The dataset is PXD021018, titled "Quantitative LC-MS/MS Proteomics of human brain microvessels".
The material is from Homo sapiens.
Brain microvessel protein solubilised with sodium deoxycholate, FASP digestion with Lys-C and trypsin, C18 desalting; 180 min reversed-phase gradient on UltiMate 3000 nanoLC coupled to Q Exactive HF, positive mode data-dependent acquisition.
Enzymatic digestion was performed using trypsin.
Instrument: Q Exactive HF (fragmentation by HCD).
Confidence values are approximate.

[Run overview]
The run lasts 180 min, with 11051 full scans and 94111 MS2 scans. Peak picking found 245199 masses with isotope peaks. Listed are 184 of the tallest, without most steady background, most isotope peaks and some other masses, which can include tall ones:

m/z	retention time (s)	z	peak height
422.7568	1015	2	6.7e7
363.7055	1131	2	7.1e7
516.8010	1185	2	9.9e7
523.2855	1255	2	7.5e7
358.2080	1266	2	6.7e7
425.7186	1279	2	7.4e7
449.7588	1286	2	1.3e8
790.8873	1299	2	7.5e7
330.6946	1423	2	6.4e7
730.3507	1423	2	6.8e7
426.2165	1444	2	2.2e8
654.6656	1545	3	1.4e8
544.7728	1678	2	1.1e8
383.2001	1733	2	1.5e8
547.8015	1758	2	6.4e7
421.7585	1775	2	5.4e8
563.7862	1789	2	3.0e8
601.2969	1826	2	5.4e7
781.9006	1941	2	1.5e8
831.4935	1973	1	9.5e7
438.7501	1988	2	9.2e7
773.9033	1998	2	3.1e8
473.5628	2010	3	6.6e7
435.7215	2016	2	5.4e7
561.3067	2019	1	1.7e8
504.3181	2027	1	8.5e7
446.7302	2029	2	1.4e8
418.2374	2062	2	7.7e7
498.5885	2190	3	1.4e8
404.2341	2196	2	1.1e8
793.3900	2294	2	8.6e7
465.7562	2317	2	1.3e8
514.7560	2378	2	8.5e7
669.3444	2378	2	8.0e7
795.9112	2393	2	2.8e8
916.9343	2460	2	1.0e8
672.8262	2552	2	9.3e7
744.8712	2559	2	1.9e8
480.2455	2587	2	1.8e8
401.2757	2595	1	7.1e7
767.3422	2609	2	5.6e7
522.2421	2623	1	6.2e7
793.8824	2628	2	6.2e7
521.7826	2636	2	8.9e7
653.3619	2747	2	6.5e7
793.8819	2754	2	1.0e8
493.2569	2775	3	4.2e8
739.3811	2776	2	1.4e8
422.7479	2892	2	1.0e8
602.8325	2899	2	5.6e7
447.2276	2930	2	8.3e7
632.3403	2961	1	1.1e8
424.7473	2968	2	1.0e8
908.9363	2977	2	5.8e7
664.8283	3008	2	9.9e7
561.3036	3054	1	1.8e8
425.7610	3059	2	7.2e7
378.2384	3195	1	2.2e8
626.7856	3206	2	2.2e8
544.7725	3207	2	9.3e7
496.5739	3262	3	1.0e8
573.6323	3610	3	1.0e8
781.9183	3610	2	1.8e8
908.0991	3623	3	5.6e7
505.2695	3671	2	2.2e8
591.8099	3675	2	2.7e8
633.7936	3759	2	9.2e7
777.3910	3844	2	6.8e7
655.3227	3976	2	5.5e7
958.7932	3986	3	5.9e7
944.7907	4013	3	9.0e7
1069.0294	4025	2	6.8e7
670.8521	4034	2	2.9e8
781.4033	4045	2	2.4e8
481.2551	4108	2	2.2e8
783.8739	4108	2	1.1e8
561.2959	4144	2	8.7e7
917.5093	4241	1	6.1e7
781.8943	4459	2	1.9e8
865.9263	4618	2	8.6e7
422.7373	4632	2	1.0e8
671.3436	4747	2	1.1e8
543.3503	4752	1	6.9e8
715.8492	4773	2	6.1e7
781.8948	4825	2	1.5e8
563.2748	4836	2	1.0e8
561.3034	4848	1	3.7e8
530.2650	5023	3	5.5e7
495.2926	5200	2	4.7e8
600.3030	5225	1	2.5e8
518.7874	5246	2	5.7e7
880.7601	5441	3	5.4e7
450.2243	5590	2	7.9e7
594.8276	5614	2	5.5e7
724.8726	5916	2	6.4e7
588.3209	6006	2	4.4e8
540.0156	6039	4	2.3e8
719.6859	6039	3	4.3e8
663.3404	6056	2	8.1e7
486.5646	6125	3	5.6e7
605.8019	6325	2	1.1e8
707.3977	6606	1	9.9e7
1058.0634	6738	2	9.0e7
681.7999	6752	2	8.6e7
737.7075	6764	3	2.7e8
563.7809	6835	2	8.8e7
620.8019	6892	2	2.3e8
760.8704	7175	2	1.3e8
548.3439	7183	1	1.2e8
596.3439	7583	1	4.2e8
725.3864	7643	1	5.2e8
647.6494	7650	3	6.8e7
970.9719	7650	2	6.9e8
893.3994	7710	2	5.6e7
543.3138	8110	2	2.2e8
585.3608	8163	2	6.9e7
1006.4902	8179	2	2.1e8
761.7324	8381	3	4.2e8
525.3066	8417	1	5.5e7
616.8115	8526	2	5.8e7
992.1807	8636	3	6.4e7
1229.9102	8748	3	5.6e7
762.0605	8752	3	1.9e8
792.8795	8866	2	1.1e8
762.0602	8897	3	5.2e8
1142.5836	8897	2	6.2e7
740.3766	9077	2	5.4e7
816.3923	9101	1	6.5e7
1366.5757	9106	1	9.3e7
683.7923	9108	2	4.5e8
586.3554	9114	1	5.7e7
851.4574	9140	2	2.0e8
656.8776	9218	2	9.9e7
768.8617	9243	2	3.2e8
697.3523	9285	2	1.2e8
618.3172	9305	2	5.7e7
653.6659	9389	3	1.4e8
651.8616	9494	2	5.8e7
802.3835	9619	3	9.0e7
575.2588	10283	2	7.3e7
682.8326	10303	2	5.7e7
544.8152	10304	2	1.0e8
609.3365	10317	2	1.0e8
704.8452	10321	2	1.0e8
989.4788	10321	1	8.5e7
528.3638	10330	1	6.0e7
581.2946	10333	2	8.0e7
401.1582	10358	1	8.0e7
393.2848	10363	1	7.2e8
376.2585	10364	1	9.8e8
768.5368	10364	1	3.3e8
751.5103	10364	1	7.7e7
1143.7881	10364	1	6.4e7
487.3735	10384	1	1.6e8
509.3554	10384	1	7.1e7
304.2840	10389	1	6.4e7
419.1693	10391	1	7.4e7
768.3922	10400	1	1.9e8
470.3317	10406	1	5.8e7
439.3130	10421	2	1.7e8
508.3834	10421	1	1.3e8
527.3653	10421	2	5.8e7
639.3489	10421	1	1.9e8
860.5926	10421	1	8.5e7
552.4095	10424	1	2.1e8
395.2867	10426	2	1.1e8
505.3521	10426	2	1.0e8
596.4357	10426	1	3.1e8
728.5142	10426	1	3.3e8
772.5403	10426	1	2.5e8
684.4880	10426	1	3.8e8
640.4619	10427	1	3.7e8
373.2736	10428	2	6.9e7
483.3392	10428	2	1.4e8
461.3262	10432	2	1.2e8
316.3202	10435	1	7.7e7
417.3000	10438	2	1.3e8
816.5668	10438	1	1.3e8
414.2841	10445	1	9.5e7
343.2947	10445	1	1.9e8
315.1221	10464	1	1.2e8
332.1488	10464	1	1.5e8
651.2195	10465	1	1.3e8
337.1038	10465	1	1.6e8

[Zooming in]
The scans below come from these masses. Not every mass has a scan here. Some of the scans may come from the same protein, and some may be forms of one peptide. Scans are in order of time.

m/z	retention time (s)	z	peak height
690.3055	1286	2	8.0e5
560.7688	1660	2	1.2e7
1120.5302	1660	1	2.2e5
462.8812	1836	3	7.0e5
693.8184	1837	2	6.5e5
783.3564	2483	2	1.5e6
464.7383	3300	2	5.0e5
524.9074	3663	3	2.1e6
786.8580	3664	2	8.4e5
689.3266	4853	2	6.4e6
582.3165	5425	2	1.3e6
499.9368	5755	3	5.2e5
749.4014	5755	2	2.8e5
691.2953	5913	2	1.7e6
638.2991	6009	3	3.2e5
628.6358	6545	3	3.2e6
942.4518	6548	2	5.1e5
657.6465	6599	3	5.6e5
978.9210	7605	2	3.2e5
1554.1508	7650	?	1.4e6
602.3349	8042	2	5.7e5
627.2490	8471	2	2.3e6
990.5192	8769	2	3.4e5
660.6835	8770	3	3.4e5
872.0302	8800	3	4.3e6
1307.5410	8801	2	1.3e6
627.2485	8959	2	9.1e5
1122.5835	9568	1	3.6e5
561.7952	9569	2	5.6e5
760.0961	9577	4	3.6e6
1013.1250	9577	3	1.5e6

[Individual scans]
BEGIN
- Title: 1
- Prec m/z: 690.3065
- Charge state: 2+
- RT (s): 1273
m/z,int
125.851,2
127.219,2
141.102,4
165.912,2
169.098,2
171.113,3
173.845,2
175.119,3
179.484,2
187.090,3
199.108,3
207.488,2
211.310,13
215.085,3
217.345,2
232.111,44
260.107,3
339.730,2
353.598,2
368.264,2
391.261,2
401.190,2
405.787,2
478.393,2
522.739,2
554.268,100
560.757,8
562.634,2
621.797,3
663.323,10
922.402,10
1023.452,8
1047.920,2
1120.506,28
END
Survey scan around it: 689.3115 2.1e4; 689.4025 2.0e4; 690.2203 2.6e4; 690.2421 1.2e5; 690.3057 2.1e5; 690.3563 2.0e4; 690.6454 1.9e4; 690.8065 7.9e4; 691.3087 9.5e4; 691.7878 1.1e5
Peptide call: C[+57.0215]VPTSGDC[+57.0215]GLGTR (confidence 90%)
Source protein: Pleiotrophin (PTN, P21246)
Matched peaks: int GL at 171.113, y1 at 175.119, int PT at 199.108, a2 at 232.111, b2 at 260.107, y11 2+ at 560.757, y6 at 663.323, y9 at 922.402, y10 at 1023.452, y11 at 1120.506

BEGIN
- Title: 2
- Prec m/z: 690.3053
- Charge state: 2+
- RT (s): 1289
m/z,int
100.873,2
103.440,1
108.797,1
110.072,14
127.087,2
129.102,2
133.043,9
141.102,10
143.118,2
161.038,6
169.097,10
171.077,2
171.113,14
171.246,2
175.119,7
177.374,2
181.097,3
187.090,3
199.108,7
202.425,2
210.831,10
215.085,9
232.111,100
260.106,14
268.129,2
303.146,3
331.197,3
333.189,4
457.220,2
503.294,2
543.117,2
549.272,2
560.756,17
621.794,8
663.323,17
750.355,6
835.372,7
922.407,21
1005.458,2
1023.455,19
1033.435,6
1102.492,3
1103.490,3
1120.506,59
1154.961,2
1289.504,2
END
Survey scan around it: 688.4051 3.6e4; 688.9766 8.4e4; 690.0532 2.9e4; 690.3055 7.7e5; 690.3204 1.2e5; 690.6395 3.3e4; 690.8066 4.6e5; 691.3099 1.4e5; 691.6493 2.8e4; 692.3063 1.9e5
The same precursor as scan 1 and at about the same time. The peaks in common include that scan's b2, y1, y6, y9, y10, y11 and y11 2+.
Peptide call: C[+57.0215]VPTSGDC[+57.0215]GLGTR (confidence 99%)
Source protein: Pleiotrophin (PTN, P21246)
Matched peaks: a1 at 133.043, int GL-CO at 143.118, int GL at 171.113, y1 at 175.119, int PT-H2O at 181.097, int PT at 199.108, a2 at 232.111, b2 at 260.106, y3 at 333.189, y5 at 503.294, y11 2+ at 560.756, y6 at 663.323, y8 at 835.372, y9 at 922.407, y10 at 1023.455, y11-H2O at 1102.492, y11-NH3 at 1103.490, y11 at 1120.506

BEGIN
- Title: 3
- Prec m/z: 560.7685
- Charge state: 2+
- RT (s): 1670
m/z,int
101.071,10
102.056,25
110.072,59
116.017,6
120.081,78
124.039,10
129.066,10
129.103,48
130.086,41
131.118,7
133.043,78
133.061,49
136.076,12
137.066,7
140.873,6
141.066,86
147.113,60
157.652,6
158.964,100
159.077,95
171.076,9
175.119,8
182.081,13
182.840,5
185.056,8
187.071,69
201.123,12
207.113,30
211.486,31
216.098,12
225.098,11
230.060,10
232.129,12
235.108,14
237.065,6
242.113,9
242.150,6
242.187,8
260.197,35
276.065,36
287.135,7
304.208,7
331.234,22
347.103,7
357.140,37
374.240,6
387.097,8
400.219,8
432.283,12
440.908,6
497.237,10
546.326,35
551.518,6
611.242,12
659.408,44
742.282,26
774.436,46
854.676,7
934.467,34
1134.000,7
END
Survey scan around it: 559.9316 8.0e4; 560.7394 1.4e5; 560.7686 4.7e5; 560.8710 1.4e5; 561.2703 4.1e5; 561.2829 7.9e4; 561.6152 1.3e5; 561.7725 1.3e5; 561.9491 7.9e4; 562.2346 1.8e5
Peptide call: GEC[+57.0215]DLNTALK (confidence 99%)
Source protein: Pleiotrophin (PTN, P21246)
Matched peaks: E immonium at 102.056, y1-H2O at 129.103, y1-NH3 at 130.086, C(cam) immonium at 133.043, y1 at 147.113, a2 at 159.077, b2 at 187.071, y2-H2O at 242.187, y2 at 260.197, int NTA at 287.135, y3 at 331.234, b3 at 347.103, int LNTA at 400.219, y4 at 432.283, y5 at 546.326, y6 at 659.408, y7 at 774.436, y8 at 934.467

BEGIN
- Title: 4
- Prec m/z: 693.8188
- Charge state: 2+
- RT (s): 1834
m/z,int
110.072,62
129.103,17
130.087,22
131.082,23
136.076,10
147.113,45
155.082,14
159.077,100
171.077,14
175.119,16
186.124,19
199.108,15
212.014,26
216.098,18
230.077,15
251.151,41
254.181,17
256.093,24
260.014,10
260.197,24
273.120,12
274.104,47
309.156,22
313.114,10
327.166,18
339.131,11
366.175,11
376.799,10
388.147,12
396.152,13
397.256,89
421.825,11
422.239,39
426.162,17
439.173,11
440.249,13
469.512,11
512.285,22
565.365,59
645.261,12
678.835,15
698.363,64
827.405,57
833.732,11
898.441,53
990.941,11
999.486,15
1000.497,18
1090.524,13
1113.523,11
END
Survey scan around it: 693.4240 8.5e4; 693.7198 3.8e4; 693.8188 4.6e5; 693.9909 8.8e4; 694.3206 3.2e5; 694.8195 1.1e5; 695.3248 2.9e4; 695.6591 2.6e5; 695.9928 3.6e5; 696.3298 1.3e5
Peptide call: TGDNTAEWDHLK (confidence 99%)
Source protein: Neutral alpha-glucosidase AB (GANAB, Q14697)
Matched peaks: H immonium at 110.072, y1-H2O at 129.103, y1-NH3 at 130.087, a2 at 131.082, y1 at 147.113, b2 at 159.077, int NT at 216.098, int DN at 230.077, int HL at 251.151, b3-H2O at 256.093, y2 at 260.197, b3 at 274.104, int DHL at 366.175, b4 at 388.147, y3 at 397.256, int WDH at 439.173, y4 at 512.285, y5 at 698.363, y6 at 827.405, y7 at 898.441, y8 at 999.486, y8 isotope at 1000.497

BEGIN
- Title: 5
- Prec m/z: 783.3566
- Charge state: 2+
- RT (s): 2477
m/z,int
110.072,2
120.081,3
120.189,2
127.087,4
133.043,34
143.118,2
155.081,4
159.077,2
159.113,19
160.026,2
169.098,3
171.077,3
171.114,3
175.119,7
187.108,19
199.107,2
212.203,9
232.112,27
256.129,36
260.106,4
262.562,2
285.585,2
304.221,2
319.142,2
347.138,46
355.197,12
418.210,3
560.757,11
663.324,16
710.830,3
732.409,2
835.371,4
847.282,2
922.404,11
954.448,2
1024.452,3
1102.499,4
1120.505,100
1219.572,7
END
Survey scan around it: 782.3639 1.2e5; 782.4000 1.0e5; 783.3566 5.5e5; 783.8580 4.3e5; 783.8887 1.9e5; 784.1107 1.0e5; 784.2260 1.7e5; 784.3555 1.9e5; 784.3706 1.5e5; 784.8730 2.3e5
Compared with scan 1, the neutral mass is about 186.10 Da heavier. Recurring here: scan 1's y1, y6, y9, y11 and y11 2+.
Peptide call: SVC[+57.0215]VPTSGDC[+57.0215]GLGTR (confidence 99%)
Source protein: Pleiotrophin (PTN, P21246)
Matched peaks: C(cam) immonium at 133.043, int GL-CO at 143.118, int GT at 159.077, a2 at 159.113, b2-H2O at 169.098, int GL at 171.114, y1 at 175.119, b2 at 187.108, int PT at 199.107, int VC[+57.0215]-CO at 232.112, int VC[+57.0215] at 260.106, a3 at 319.142, b3 at 347.138, y11 2+ at 560.757, y6 at 663.324, y8 at 835.371, y9 at 922.404, y11-H2O at 1102.499, y11 at 1120.505, y12 at 1219.572

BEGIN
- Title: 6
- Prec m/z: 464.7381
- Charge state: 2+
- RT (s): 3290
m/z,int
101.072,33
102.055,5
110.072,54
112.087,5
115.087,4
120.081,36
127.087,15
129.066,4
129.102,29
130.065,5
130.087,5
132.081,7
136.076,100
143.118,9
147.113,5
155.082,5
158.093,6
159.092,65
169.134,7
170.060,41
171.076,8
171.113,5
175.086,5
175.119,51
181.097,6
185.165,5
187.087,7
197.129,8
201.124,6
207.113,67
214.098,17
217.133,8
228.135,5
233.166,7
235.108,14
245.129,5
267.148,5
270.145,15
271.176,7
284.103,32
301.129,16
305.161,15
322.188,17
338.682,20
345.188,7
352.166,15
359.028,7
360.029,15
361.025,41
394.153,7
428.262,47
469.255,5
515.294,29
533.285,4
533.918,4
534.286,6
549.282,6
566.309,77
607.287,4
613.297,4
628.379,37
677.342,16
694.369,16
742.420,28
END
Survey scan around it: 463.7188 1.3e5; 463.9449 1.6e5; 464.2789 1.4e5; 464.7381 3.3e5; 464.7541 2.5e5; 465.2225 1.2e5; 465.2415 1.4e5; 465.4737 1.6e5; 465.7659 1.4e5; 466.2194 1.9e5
Peptide call: AYQPFFR (confidence 99%)
Source protein: Neutral alpha-glucosidase AB (GANAB, Q14697) (or a close relative)
Matched peaks: Q immonium at 101.072, R-NH3 immonium at 112.087, F immonium at 120.081, Y immonium at 136.076, y1-NH3 at 158.093, y1 at 175.119, a2 at 207.113, b2 at 235.108, y2-NH3 at 305.161, y2 at 322.188, y3 at 469.255, y4-NH3 at 549.282, y4 at 566.309, b5 at 607.287, y5-NH3 at 677.342, y5 at 694.369

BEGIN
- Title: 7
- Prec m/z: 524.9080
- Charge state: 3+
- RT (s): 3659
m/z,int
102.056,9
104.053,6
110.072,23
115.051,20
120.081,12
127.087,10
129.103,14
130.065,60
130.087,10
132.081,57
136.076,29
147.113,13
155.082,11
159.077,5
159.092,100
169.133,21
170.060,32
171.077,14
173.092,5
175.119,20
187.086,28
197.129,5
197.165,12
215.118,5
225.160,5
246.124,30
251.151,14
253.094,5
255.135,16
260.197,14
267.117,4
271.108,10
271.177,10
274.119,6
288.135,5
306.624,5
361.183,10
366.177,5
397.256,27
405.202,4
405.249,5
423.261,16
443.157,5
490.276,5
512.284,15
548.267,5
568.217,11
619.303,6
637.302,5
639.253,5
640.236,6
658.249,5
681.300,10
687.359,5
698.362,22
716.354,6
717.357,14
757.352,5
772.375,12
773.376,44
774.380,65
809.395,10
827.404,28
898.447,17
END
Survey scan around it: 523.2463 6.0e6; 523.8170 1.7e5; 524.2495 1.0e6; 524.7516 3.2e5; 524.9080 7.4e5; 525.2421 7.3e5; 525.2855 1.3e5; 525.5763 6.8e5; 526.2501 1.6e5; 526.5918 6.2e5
Against scan 4, this peptide measures about 186.08 Da heavier. The peaks in common include scan 4's y1, y2, y3, y4, y5, y6 and y7.
Peptide call: WTGDNTAEWDHLK (confidence 99%)
Source protein: Neutral alpha-glucosidase AB (GANAB, Q14697)
Matched peaks: E immonium at 102.056, H immonium at 110.072, y1-H2O at 129.103, y1-NH3 at 130.087, y1 at 147.113, W immonium at 159.092, y2 at 260.197, b2 at 288.135, int DHL at 366.177, y3 at 397.256, y6-H2O 2+ at 405.202, y4 at 512.284, y9-H2O 2+ at 548.267, int EWDH at 568.217, b6-NH3 at 658.249, y5 at 698.362, y6-H2O at 809.395, y6 at 827.404, y7 at 898.447

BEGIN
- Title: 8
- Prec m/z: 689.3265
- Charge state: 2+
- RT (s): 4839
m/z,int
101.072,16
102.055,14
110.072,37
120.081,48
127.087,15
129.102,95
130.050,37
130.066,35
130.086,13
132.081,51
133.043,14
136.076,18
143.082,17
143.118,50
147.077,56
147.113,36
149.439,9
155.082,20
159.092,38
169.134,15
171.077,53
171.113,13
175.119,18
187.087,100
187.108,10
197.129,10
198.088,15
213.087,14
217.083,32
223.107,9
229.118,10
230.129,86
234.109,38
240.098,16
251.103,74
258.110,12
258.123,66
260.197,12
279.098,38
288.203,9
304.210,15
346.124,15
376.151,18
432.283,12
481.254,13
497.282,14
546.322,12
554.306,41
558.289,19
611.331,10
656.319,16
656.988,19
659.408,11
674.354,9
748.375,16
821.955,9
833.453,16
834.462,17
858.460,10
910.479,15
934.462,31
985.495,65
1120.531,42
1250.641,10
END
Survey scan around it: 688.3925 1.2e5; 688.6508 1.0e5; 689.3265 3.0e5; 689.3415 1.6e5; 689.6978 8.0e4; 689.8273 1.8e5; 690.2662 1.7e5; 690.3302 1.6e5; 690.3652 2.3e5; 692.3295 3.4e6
Compared with scan 3, the neutral mass is about 257.12 Da heavier. Shared peaks include that scan's y1, y2, y4, y5, y6 and y8.
Peptide call: AWGEC[+57.0215]DLNTALK (confidence 99%)
Source protein: Pleiotrophin (PTN, P21246)
Matched peaks: E immonium at 102.055, y1-H2O at 129.102, y1-NH3 at 130.086, C(cam) immonium at 133.043, y1 at 147.113, W immonium at 159.092, a2 at 230.129, b2 at 258.123, y2 at 260.197, y4 at 432.283, y5 at 546.322, y6 at 659.408, y8 at 934.462, y10 at 1120.531

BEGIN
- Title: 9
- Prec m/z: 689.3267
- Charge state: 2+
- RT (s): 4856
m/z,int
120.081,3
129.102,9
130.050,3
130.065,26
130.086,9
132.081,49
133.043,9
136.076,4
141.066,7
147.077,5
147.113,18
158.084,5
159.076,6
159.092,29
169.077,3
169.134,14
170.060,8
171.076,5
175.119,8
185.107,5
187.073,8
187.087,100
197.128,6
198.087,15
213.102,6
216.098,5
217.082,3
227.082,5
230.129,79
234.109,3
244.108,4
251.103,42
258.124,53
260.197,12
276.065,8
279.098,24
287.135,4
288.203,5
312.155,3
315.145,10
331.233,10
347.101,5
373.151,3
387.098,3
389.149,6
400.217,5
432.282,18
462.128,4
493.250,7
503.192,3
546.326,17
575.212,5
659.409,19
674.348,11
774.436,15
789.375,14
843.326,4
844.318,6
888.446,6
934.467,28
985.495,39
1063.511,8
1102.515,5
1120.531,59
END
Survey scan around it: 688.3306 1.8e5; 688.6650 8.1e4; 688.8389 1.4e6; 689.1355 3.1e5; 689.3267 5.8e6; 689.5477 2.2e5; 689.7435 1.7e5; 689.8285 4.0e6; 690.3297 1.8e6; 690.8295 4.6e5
Same precursor as scan 8 and at about the same time. Shared peaks include that scan's b2, y1, y2, y4, y5, y6, y8 and y10.
Peptide call: AWGEC[+57.0215]DLNTALK (confidence 99%)
Source protein: Pleiotrophin (PTN, P21246)
Matched peaks: y1-H2O at 129.102, y1-NH3 at 130.086, C(cam) immonium at 133.043, y1 at 147.113, int GE-CO at 159.076, W immonium at 159.092, int GE at 187.073, int NT-H2O at 198.087, int NT at 216.098, a2 at 230.129, int WG at 244.108, b2 at 258.124, y2 at 260.197, int C[+57.0215]D at 276.065, int NTA at 287.135, b3 at 315.145, y3 at 331.233, int GEC[+57.0215] at 347.101, int WGE at 373.151, int C[+57.0215]DL at 389.149, int LNTA at 400.217, y4 at 432.282, int GEC[+57.0215]D at 462.128, int C[+57.0215]DLN at 503.192, y5 at 546.326, y6 at 659.409, y7 at 774.436, y8 at 934.467, y9 at 1063.511, y10-H2O at 1102.515, y10 at 1120.531

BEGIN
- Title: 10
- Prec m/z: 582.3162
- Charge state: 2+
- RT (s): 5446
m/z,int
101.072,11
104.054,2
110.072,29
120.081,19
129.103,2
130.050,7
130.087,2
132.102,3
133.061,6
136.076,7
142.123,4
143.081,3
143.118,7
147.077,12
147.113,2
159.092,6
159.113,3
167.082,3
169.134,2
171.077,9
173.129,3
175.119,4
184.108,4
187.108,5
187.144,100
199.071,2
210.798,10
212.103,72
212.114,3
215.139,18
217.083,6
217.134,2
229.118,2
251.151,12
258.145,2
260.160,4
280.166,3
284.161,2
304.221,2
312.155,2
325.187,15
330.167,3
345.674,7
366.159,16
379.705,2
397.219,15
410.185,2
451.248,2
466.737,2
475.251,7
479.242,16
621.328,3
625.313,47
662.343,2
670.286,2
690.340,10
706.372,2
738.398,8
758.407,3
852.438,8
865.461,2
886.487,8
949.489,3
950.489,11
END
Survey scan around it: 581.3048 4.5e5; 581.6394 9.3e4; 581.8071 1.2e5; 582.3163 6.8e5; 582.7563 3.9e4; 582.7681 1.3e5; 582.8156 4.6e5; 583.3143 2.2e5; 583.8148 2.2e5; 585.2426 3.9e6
Peptide call: TIPNIPMHIQ (confidence 99%)
Source protein: Osteomodulin (OMD, Q99983)
Matched peaks: Q immonium at 101.072, M immonium at 104.054, H immonium at 110.072, y1-NH3 at 130.050, y1 at 147.077, int PN-CO at 184.108, a2 at 187.144, int PN at 212.103, b2 at 215.139, int HI at 251.151, y2 at 260.160, int IPN at 325.187, int PMH at 366.159, y3 at 397.219, y8-NH3 2+ at 466.737, y8 2+ at 475.251, int IPMH at 479.242, y5 at 625.313, int PNIPMH at 690.340, y6 at 738.398, y7 at 852.438, y8 at 949.489

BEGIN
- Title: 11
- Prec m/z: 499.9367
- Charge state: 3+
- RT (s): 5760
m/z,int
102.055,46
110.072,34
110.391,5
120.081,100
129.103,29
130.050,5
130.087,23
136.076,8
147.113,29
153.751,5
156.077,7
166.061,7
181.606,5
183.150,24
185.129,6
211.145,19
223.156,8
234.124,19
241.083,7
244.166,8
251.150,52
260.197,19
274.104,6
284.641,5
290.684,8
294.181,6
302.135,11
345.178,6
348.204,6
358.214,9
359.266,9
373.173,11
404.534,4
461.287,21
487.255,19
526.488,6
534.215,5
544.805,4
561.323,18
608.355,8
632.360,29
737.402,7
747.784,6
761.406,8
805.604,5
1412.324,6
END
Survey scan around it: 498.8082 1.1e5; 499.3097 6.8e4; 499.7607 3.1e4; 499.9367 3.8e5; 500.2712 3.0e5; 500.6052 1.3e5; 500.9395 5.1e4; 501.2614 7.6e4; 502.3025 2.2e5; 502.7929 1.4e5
Peptide call: LHPIFEEASDVIK (confidence 99%)
Source protein: Endoplasmic reticulum resident protein 44 (ERP44, Q9BS26)
Matched peaks: E immonium at 102.055, H immonium at 110.072, F immonium at 120.081, y1-H2O at 129.103, y1-NH3 at 130.087, y1 at 147.113, int PI-CO at 183.150, int PI at 211.145, a2 at 223.156, b2 at 251.150, y2 at 260.197, int ASD at 274.104, int SDV at 302.135, b3 at 348.204, int PIF at 358.214, y3 at 359.266, int ASDV at 373.173, b4 at 461.287, int PIFE at 487.255, y5 at 561.323, b5 at 608.355, y6 at 632.360, b6 at 737.402, y7 at 761.406

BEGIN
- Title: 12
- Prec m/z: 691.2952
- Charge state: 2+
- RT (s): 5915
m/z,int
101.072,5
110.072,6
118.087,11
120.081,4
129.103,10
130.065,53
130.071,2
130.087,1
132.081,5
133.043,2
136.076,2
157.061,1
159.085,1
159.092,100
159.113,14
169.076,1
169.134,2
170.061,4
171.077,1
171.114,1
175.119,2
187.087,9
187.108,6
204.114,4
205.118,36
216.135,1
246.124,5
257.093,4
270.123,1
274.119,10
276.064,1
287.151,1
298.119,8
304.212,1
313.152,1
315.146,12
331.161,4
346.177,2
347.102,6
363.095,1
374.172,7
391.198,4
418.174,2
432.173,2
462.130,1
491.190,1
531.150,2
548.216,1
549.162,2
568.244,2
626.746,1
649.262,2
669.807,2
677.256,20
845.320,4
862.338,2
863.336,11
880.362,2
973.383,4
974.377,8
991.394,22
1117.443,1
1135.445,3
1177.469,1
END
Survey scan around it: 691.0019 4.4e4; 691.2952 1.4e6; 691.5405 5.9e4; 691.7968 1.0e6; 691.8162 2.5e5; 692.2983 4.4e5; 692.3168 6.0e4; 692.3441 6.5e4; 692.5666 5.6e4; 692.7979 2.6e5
Peptide call: KSDC[+57.0215]GEWQWSV (confidence 99%)
Source protein: Pleiotrophin (PTN, P21246)
Matched peaks: Q immonium at 101.072, y1 at 118.087, C(cam) immonium at 133.043, W immonium at 159.092, y2-H2O at 187.108, y2 at 205.118, b2 at 216.135, int WS-CO at 246.124, int WS at 274.119, int DC[+57.0215] at 276.064, int WQ-CO at 287.151, b3-H2O at 313.152, int WQ at 315.146, b3 at 331.161, int C[+57.0215]GE at 347.102, int SDC[+57.0215] at 363.095, y3 at 391.198, b7 2+ at 432.173, int DC[+57.0215]GE at 462.130, b4 at 491.190, b5 at 548.216, a6 at 649.262, b6 at 677.256, b7-H2O at 845.320, b7 at 863.336, b8-H2O at 973.383, b8-NH3 at 974.377, b8 at 991.394, b9 at 1177.469

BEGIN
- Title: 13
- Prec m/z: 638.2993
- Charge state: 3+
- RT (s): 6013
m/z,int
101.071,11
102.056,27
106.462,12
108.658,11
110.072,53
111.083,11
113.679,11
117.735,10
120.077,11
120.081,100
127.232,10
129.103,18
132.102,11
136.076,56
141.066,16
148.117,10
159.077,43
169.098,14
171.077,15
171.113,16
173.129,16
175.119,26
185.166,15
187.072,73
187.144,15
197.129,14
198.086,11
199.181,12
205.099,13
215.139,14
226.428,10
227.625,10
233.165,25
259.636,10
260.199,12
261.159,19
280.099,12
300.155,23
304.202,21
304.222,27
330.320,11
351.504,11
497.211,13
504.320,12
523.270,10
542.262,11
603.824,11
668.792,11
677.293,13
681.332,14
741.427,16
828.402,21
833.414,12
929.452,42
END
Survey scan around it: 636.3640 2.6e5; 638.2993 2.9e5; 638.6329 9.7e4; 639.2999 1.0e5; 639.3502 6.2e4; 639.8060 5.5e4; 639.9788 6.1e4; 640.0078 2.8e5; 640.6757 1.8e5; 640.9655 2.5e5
Peptide call: GELFLDDGHTFNYQTR (confidence 90%)
Source protein: Neutral alpha-glucosidase AB (GANAB, Q14697)
Matched peaks: Q immonium at 101.071, E immonium at 102.056, H immonium at 110.072, F immonium at 120.081, Y immonium at 136.076, a2 at 159.077, y1 at 175.119, b2 at 187.072, int LF-CO at 233.165, int LF at 261.159, b3 at 300.155, y11 2+ at 677.293, y5 at 681.332, y6 at 828.402, y7 at 929.452

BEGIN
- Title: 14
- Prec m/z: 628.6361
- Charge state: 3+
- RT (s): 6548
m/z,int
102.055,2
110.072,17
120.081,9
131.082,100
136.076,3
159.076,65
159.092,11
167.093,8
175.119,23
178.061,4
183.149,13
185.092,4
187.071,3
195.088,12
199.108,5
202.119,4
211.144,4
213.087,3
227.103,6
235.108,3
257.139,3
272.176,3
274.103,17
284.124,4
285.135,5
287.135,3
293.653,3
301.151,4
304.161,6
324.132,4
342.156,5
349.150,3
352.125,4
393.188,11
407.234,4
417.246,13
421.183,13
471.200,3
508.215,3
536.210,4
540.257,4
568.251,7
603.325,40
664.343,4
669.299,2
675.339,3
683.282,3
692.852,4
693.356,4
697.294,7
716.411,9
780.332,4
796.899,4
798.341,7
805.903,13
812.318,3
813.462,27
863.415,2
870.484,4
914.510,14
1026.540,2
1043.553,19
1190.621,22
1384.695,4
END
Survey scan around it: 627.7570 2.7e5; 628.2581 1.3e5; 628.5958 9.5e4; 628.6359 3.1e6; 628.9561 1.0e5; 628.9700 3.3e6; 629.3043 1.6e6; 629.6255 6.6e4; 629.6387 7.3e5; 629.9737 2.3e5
Peptide call: SADPEGHFETPIWIER (confidence 99%)
Source protein: Neutral alpha-glucosidase AB (GANAB, Q14697)
Matched peaks: E immonium at 102.055, H immonium at 110.072, F immonium at 120.081, a2 at 131.082, b2 at 159.076, W immonium at 159.092, int GH-CO at 167.093, y1 at 175.119, int PI-CO at 183.149, int DP-CO at 185.092, int AD at 187.071, int GH at 195.088, int TP at 199.108, int PI at 211.144, int DP at 213.087, int PE at 227.103, int HF-CO at 257.139, b3 at 274.103, int ADP at 284.124, int HF at 285.135, y2-NH3 at 287.135, y4-NH3 2+ at 293.653, y2 at 304.161, int EGH at 324.132, int GHF at 342.156, y6 2+ at 407.234, y3 at 417.246, int PEGH at 421.183, int EGHF at 471.200, int PEGHF at 568.251, y4 at 603.325, y10 2+ at 664.343, y11 2+ at 692.852, y11 2+ isotope at 693.356, int PEGHFE at 697.294, y5 at 716.411, y13-H2O 2+ at 796.899, y13 2+ at 805.903, y6 at 813.462, y14 2+ at 863.415, y7 at 914.510, y8 at 1043.553, y9 at 1190.621, y11 at 1384.695

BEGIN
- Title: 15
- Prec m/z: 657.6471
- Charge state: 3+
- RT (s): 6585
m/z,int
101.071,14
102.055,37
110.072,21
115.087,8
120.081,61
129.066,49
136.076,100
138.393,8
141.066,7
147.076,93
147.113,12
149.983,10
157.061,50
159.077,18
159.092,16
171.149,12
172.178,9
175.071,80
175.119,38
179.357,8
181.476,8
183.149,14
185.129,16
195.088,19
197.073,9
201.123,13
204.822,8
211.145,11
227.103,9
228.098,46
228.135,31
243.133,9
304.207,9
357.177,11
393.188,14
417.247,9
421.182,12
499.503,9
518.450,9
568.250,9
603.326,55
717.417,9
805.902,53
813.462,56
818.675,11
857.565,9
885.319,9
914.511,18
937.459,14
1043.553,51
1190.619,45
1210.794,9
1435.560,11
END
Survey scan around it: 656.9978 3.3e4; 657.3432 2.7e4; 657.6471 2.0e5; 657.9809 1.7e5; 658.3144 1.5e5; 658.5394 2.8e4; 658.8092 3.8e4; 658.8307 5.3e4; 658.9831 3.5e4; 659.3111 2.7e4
Compared with scan 14, this peptide measures about 87.03 Da heavier. Shared peaks include that scan's y1, y3, y4, y6, y7, y8, y9 and y13 2+.
Peptide call: SSADPEGHFETPIWIER (confidence 99%)
Source protein: Neutral alpha-glucosidase AB (GANAB, Q14697)
Matched peaks: E immonium at 102.055, H immonium at 110.072, F immonium at 120.081, int SA-H2O at 141.066, a2 at 147.076, b2-H2O at 157.061, int SA at 159.077, W immonium at 159.092, b2 at 175.071, y1 at 175.119, int PI-CO at 183.149, int GH at 195.088, int PI at 211.145, int PE at 227.103, b3-H2O at 228.098, int IE at 243.133, y3 at 417.247, int PEGH at 421.182, int PEGHF at 568.250, y4 at 603.326, y13 2+ at 805.902, y6 at 813.462, y7 at 914.511, y8 at 1043.553, y9 at 1190.619

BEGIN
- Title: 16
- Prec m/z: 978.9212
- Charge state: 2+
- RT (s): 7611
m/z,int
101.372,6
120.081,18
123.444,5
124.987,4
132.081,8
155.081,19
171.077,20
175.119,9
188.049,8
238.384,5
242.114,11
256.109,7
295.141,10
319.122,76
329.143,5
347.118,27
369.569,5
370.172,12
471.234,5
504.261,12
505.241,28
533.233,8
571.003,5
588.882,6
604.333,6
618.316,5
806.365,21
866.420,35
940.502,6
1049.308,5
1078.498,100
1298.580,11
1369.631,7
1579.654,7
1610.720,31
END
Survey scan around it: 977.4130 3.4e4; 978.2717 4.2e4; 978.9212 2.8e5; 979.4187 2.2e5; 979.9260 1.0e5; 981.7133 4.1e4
Peptide call: C[+57.0215]WPGSAGYPDFTNPTMR (confidence 90%)
Source protein: Neutral alpha-glucosidase AB (GANAB, Q14697)
Matched peaks: F immonium at 120.081, int PG at 155.081, y1 at 175.119, int PGS at 242.114, a2 at 319.122, b2 at 347.118, int PGSAG at 370.172, y4 at 504.261, int PGSAGY at 533.233, y7 at 866.420, y9 at 1078.498, y11 at 1298.580, y12 at 1369.631, y15 at 1610.720

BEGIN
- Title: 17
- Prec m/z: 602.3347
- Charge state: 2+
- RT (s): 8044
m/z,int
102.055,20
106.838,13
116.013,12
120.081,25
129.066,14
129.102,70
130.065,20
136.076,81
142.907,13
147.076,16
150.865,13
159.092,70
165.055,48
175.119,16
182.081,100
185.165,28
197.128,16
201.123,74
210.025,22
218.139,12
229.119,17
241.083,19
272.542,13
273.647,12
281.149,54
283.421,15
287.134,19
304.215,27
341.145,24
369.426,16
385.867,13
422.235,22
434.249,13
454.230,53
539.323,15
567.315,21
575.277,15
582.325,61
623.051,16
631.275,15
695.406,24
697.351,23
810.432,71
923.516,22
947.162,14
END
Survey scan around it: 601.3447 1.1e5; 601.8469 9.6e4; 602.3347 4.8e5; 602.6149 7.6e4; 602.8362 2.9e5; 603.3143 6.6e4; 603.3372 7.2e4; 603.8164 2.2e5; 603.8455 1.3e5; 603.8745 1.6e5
Peptide call: DIKPENLLVY (confidence 99%)
Source protein: Serine/threonine-protein kinase DCLK1 (DCLK1, O15075)
Matched peaks: E immonium at 102.055, Y immonium at 136.076, y1 at 182.081, a2 at 201.123, b2 at 229.119, y2 at 281.149, int PEN at 341.145, int PENL at 454.230, int PENLL at 567.315, b6 at 697.351, b7 at 810.432, b8 at 923.516

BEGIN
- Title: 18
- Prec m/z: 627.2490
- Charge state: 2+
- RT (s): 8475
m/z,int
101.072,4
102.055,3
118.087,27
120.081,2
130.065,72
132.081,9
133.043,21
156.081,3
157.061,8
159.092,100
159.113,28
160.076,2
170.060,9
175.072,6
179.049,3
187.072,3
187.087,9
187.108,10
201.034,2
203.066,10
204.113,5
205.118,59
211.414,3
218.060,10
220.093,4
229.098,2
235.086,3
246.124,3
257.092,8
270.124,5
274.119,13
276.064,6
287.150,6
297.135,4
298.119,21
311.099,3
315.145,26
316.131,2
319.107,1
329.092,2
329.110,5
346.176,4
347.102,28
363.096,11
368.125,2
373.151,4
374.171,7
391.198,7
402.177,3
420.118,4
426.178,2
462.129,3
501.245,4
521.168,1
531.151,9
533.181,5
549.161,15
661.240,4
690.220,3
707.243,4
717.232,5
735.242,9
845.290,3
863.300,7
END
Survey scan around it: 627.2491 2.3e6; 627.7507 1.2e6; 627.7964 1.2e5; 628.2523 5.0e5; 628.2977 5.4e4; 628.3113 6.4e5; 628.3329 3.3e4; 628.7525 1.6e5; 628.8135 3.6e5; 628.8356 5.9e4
Relative to scan 12, this peptide measures about 128.09 Da lighter. Shared peaks include scan 12's y1, y2 and y3. Shifted by that mass: that scan's b3 to 203.066 (b2 here), b4 to 363.096 (b3 here), b5 to 420.118 (b4 here), b6 to 549.161 (b5 here), b7 to 735.242 (b6 here).
Peptide call: SDC[+57.0215]GEWQWSV (confidence 99%)
Source protein: Pleiotrophin (PTN, P21246)
Matched peaks: Q immonium at 101.072, E immonium at 102.055, y1 at 118.087, C(cam) immonium at 133.043, W immonium at 159.092, a2 at 175.072, int GE at 187.072, y2-H2O at 187.108, b2 at 203.066, y2 at 205.118, int C[+57.0215]G at 218.060, int WS-CO at 246.124, int WS at 274.119, int DC[+57.0215] at 276.064, int WQ-CO at 287.150, int EW-H2O at 298.119, int WQ at 315.145, int EW at 316.131, int C[+57.0215]GE-H2O at 329.092, int C[+57.0215]GE at 347.102, b3 at 363.096, int GEW at 373.151, y3 at 391.198, int QWS at 402.177, b4 at 420.118, int DC[+57.0215]GE at 462.129, y4-H2O at 501.245, a5 at 521.168, b5-H2O at 531.151, int C[+57.0215]GEW at 533.181, b5 at 549.161, a6 at 707.243, b6-H2O at 717.232, b6 at 735.242, b7-H2O at 845.290, b7 at 863.300

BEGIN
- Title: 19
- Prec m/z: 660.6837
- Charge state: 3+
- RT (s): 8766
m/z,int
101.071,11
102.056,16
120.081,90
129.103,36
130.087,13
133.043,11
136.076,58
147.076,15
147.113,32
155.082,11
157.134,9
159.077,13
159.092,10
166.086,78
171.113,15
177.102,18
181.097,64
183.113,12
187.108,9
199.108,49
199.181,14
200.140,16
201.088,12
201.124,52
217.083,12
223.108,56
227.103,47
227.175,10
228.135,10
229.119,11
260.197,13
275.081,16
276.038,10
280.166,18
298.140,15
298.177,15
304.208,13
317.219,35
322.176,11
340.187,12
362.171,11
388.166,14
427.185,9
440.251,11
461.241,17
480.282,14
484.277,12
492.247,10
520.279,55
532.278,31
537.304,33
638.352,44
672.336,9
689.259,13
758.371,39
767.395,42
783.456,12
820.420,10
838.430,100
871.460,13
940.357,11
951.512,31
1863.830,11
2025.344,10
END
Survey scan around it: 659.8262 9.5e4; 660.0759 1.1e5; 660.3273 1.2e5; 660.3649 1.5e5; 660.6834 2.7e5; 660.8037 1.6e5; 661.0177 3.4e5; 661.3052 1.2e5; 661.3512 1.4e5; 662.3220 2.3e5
Peptide call: GTPTYVAPEIIAETGYGLK (confidence 99%)
Source protein: Serine/threonine-protein kinase DCLK1 (DCLK1, O15075) (or a close relative)
Matched peaks: E immonium at 102.056, y1-H2O at 129.103, y1-NH3 at 130.087, Y immonium at 136.076, y1 at 147.113, b2 at 159.077, a3 at 228.135, y2 at 260.197, int APE at 298.140, y3 at 317.219, int PEI-H2O at 322.176, int PEI at 340.187, int PTY at 362.171, int PTYV at 461.241, y4 at 480.282, y5-NH3 at 520.279, int PTYVA at 532.278, y5 at 537.304, y6 at 638.352, b7-H2O at 672.336, y7 at 767.395, y8-H2O at 820.420, y8 at 838.430, y9 at 951.512

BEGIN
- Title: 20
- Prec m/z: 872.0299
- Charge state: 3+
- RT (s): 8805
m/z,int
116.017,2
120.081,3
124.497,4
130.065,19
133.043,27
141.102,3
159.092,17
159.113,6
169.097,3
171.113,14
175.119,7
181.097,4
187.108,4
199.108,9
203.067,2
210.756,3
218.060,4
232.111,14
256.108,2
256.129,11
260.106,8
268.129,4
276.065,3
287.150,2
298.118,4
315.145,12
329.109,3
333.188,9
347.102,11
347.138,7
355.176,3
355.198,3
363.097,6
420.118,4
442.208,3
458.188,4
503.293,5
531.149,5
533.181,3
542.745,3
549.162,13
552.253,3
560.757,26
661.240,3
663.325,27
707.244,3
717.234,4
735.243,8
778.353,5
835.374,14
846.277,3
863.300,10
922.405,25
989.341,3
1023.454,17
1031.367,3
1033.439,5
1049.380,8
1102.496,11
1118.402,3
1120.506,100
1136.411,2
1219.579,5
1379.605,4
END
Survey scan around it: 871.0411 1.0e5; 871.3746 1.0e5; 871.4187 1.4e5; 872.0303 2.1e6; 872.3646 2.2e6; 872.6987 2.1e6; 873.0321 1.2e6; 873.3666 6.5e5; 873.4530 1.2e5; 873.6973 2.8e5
Against scan 5, this peptide measures about 1048.37 Da heavier. The peaks in common include scan 5's y1, y6, y8, y9, y11, y11 2+ and y12.
Peptide call: SDC[+57.0215]GEWQWSVC[+57.0215]VPTSGDC[+57.0215]GLGTR (confidence 99%)
Source protein: Pleiotrophin (PTN, P21246)
Matched peaks: C(cam) immonium at 133.043, W immonium at 159.092, int SV-CO at 159.113, int SV-H2O at 169.097, int GL at 171.113, y1 at 175.119, int PT-H2O at 181.097, int SV at 187.108, int PT at 199.108, b2 at 203.067, int C[+57.0215]G at 218.060, int VC[+57.0215]-CO at 232.111, int VC[+57.0215] at 260.106, int DC[+57.0215] at 276.065, int WQ-CO at 287.150, int WQ at 315.145, y3 at 333.188, int C[+57.0215]GE at 347.102, int SVC[+57.0215] at 347.138, b3 at 363.097, b4 at 420.118, int PTSGD at 458.188, y5 at 503.293, b5-H2O at 531.149, int C[+57.0215]GEW at 533.181, b5 at 549.162, y11 2+ at 560.757, y6 at 663.325, a6 at 707.244, b6-H2O at 717.234, b6 at 735.243, y7 at 778.353, y8 at 835.374, b7-NH3 at 846.277, b7 at 863.300, y9 at 922.405, y10 at 1023.454, b8-H2O at 1031.367, b8 at 1049.380, y11-H2O at 1102.496, b9-H2O at 1118.402, y11 at 1120.506, b9 at 1136.411, y12 at 1219.579, y13 at 1379.605

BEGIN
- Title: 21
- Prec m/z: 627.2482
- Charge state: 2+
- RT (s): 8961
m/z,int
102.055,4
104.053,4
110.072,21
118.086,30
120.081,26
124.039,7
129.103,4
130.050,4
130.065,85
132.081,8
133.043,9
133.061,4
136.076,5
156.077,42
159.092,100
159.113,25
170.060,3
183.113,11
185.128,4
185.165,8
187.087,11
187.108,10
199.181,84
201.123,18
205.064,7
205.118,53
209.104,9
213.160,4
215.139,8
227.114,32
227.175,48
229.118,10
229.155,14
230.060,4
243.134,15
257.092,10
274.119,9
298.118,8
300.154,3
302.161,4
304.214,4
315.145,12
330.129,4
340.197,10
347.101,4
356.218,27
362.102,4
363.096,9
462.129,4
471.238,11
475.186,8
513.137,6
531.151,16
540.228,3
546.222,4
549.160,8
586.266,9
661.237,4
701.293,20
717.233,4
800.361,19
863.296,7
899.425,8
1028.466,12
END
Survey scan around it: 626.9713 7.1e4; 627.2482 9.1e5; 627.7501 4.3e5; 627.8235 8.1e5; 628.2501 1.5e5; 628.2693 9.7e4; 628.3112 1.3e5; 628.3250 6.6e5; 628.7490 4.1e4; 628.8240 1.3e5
Same precursor as scan 18, but 8 min later. Shared peaks include that scan's b3, b5, b7, y1 and y2.
Peptide call: SDC[+57.0215]GEWQWSV (confidence 99%)
Source protein: Pleiotrophin (PTN, P21246)
Matched peaks: E immonium at 102.055, y1 at 118.086, C(cam) immonium at 133.043, W immonium at 159.092, y2-H2O at 187.108, y2 at 205.118, int C[+57.0215]GE at 347.101, b3 at 363.096, int DC[+57.0215]GE at 462.129, b5-H2O at 531.151, b5 at 549.160, b6-H2O at 717.233, b7 at 863.296

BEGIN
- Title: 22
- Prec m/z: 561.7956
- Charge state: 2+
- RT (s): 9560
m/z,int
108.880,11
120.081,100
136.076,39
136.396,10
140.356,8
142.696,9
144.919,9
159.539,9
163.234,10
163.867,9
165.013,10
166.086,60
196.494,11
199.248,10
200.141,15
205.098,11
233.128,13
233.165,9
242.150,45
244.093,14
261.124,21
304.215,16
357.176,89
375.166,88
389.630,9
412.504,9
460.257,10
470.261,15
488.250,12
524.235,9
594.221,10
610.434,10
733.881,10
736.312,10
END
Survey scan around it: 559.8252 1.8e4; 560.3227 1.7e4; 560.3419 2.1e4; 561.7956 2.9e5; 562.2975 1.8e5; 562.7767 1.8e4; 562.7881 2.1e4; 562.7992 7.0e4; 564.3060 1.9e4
Peptide call: LQDIPYNIF (confidence 95%)
Source protein: Osteomodulin (OMD, Q99983)
Matched peaks: F immonium at 120.081, Y immonium at 136.076, y1 at 166.086, int PY-CO at 233.128, b2 at 242.150, int QD at 244.093, int PY at 261.124, b3 at 357.176, int PYN at 375.166, b4 at 470.261, int IPYN at 488.250

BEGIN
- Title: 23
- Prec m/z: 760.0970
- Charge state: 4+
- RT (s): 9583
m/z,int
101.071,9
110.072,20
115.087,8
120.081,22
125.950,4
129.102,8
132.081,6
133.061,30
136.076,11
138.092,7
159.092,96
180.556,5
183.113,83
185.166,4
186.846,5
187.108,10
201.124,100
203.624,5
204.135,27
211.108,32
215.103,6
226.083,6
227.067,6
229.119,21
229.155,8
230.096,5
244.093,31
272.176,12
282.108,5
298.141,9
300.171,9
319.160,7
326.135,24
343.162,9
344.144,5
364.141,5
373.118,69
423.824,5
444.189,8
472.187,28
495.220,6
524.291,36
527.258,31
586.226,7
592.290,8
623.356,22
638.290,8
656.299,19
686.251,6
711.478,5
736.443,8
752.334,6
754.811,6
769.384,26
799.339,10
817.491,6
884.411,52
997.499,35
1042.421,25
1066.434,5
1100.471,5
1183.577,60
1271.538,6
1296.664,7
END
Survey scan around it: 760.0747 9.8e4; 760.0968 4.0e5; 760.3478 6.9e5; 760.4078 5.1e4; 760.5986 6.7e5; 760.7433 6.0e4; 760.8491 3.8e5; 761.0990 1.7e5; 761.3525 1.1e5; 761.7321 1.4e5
Peptide call: EVDQGFDDHNLPC[+57.0215]DVIWLDIEHADGK (confidence 90%)
Source protein: Neutral alpha-glucosidase AB (GANAB, Q14697)
Matched peaks: Q immonium at 101.071, H immonium at 110.072, F immonium at 120.081, y1-H2O at 129.102, W immonium at 159.092, y2-NH3 at 187.108, a2 at 201.124, y2 at 204.135, b2-H2O at 211.108, int VD at 215.103, b2 at 229.119, int DQ at 244.093, int IW-CO at 272.176, int IW at 300.171, y3 at 319.160, b3-H2O at 326.135, int VDQ at 343.162, b3 at 344.144, int PC[+57.0215]D at 373.118, int PC[+57.0215]DV at 472.187, int DIEH at 495.220, y5 at 527.258, y10 2+ at 592.290, y6-H2O at 638.290, y6 at 656.299, y7 at 769.384, y8 at 884.411, y9 at 997.499, y10 at 1183.577, y11 at 1296.664

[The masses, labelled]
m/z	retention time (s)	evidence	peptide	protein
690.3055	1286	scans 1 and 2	C[+57.0215]VPTSGDC[+57.0215]GLGTR	PTN
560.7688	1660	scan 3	GEC[+57.0215]DLNTALK	PTN
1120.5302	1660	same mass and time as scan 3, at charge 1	GEC[+57.0215]DLNTALK	PTN
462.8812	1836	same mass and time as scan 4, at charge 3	TGDNTAEWDHLK	GANAB
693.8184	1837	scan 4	TGDNTAEWDHLK	GANAB
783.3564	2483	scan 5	SVC[+57.0215]VPTSGDC[+57.0215]GLGTR	PTN
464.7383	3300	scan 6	AYQPFFR	GANAB (or a close relative)
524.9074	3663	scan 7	WTGDNTAEWDHLK	GANAB
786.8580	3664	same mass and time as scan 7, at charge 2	WTGDNTAEWDHLK	GANAB
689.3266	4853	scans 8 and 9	AWGEC[+57.0215]DLNTALK	PTN
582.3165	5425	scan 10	TIPNIPMHIQ	OMD
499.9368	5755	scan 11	LHPIFEEASDVIK	ERP44
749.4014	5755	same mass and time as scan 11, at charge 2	LHPIFEEASDVIK	ERP44
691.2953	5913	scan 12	KSDC[+57.0215]GEWQWSV	PTN
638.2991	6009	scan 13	GELFLDDGHTFNYQTR	GANAB
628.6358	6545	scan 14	SADPEGHFETPIWIER	GANAB
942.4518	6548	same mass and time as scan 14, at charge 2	SADPEGHFETPIWIER	GANAB
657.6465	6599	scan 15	SSADPEGHFETPIWIER	GANAB
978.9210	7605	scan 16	C[+57.0215]WPGSAGYPDFTNPTMR	GANAB
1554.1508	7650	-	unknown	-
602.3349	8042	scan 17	DIKPENLLVY	DCLK1
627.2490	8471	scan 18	SDC[+57.0215]GEWQWSV	PTN
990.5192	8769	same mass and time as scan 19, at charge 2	GTPTYVAPEIIAETGYGLK	DCLK1 (or a close relative)
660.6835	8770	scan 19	GTPTYVAPEIIAETGYGLK	DCLK1 (or a close relative)
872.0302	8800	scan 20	SDC[+57.0215]GEWQWSVC[+57.0215]VPTSGDC[+57.0215]GLGTR	PTN
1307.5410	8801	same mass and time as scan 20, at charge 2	SDC[+57.0215]GEWQWSVC[+57.0215]VPTSGDC[+57.0215]GLGTR	PTN
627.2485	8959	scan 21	SDC[+57.0215]GEWQWSV	PTN
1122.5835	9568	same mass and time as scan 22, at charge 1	LQDIPYNIF	OMD
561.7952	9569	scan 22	LQDIPYNIF	OMD
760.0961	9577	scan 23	EVDQGFDDHNLPC[+57.0215]DVIWLDIEHADGK	GANAB
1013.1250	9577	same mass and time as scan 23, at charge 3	EVDQGFDDHNLPC[+57.0215]DVIWLDIEHADGK	GANAB

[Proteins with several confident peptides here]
- Scans 1, 2, 3, 5, 8, 9, 12, 18, 20 and 21: 7 peptides of Pleiotrophin (PTN, P21246). These scans cover residues 44-67 and 105-116 of its 168 residues.
- Scans 4, 6, 7, 13, 14, 15, 16 and 23: 8 peptides of Neutral alpha-glucosidase AB (GANAB, Q14697). These scans cover residues 411-436, 502-518, 615-627, 668-674, 842-857 and 875-891 of its 944 residues. 1 of the peptides could also come from a close relative.
- Scans 10 and 22: 2 peptides of Osteomodulin (OMD, Q99983). These scans cover residues 85-94 and 269-277 of its 421 residues.
- Scans 17 and 19: 2 peptides of Serine/threonine-protein kinase DCLK1 (DCLK1, O15075). These scans cover residues 511-520 and 549-567 of its 740 residues. 1 of the peptides could also come from a close relative.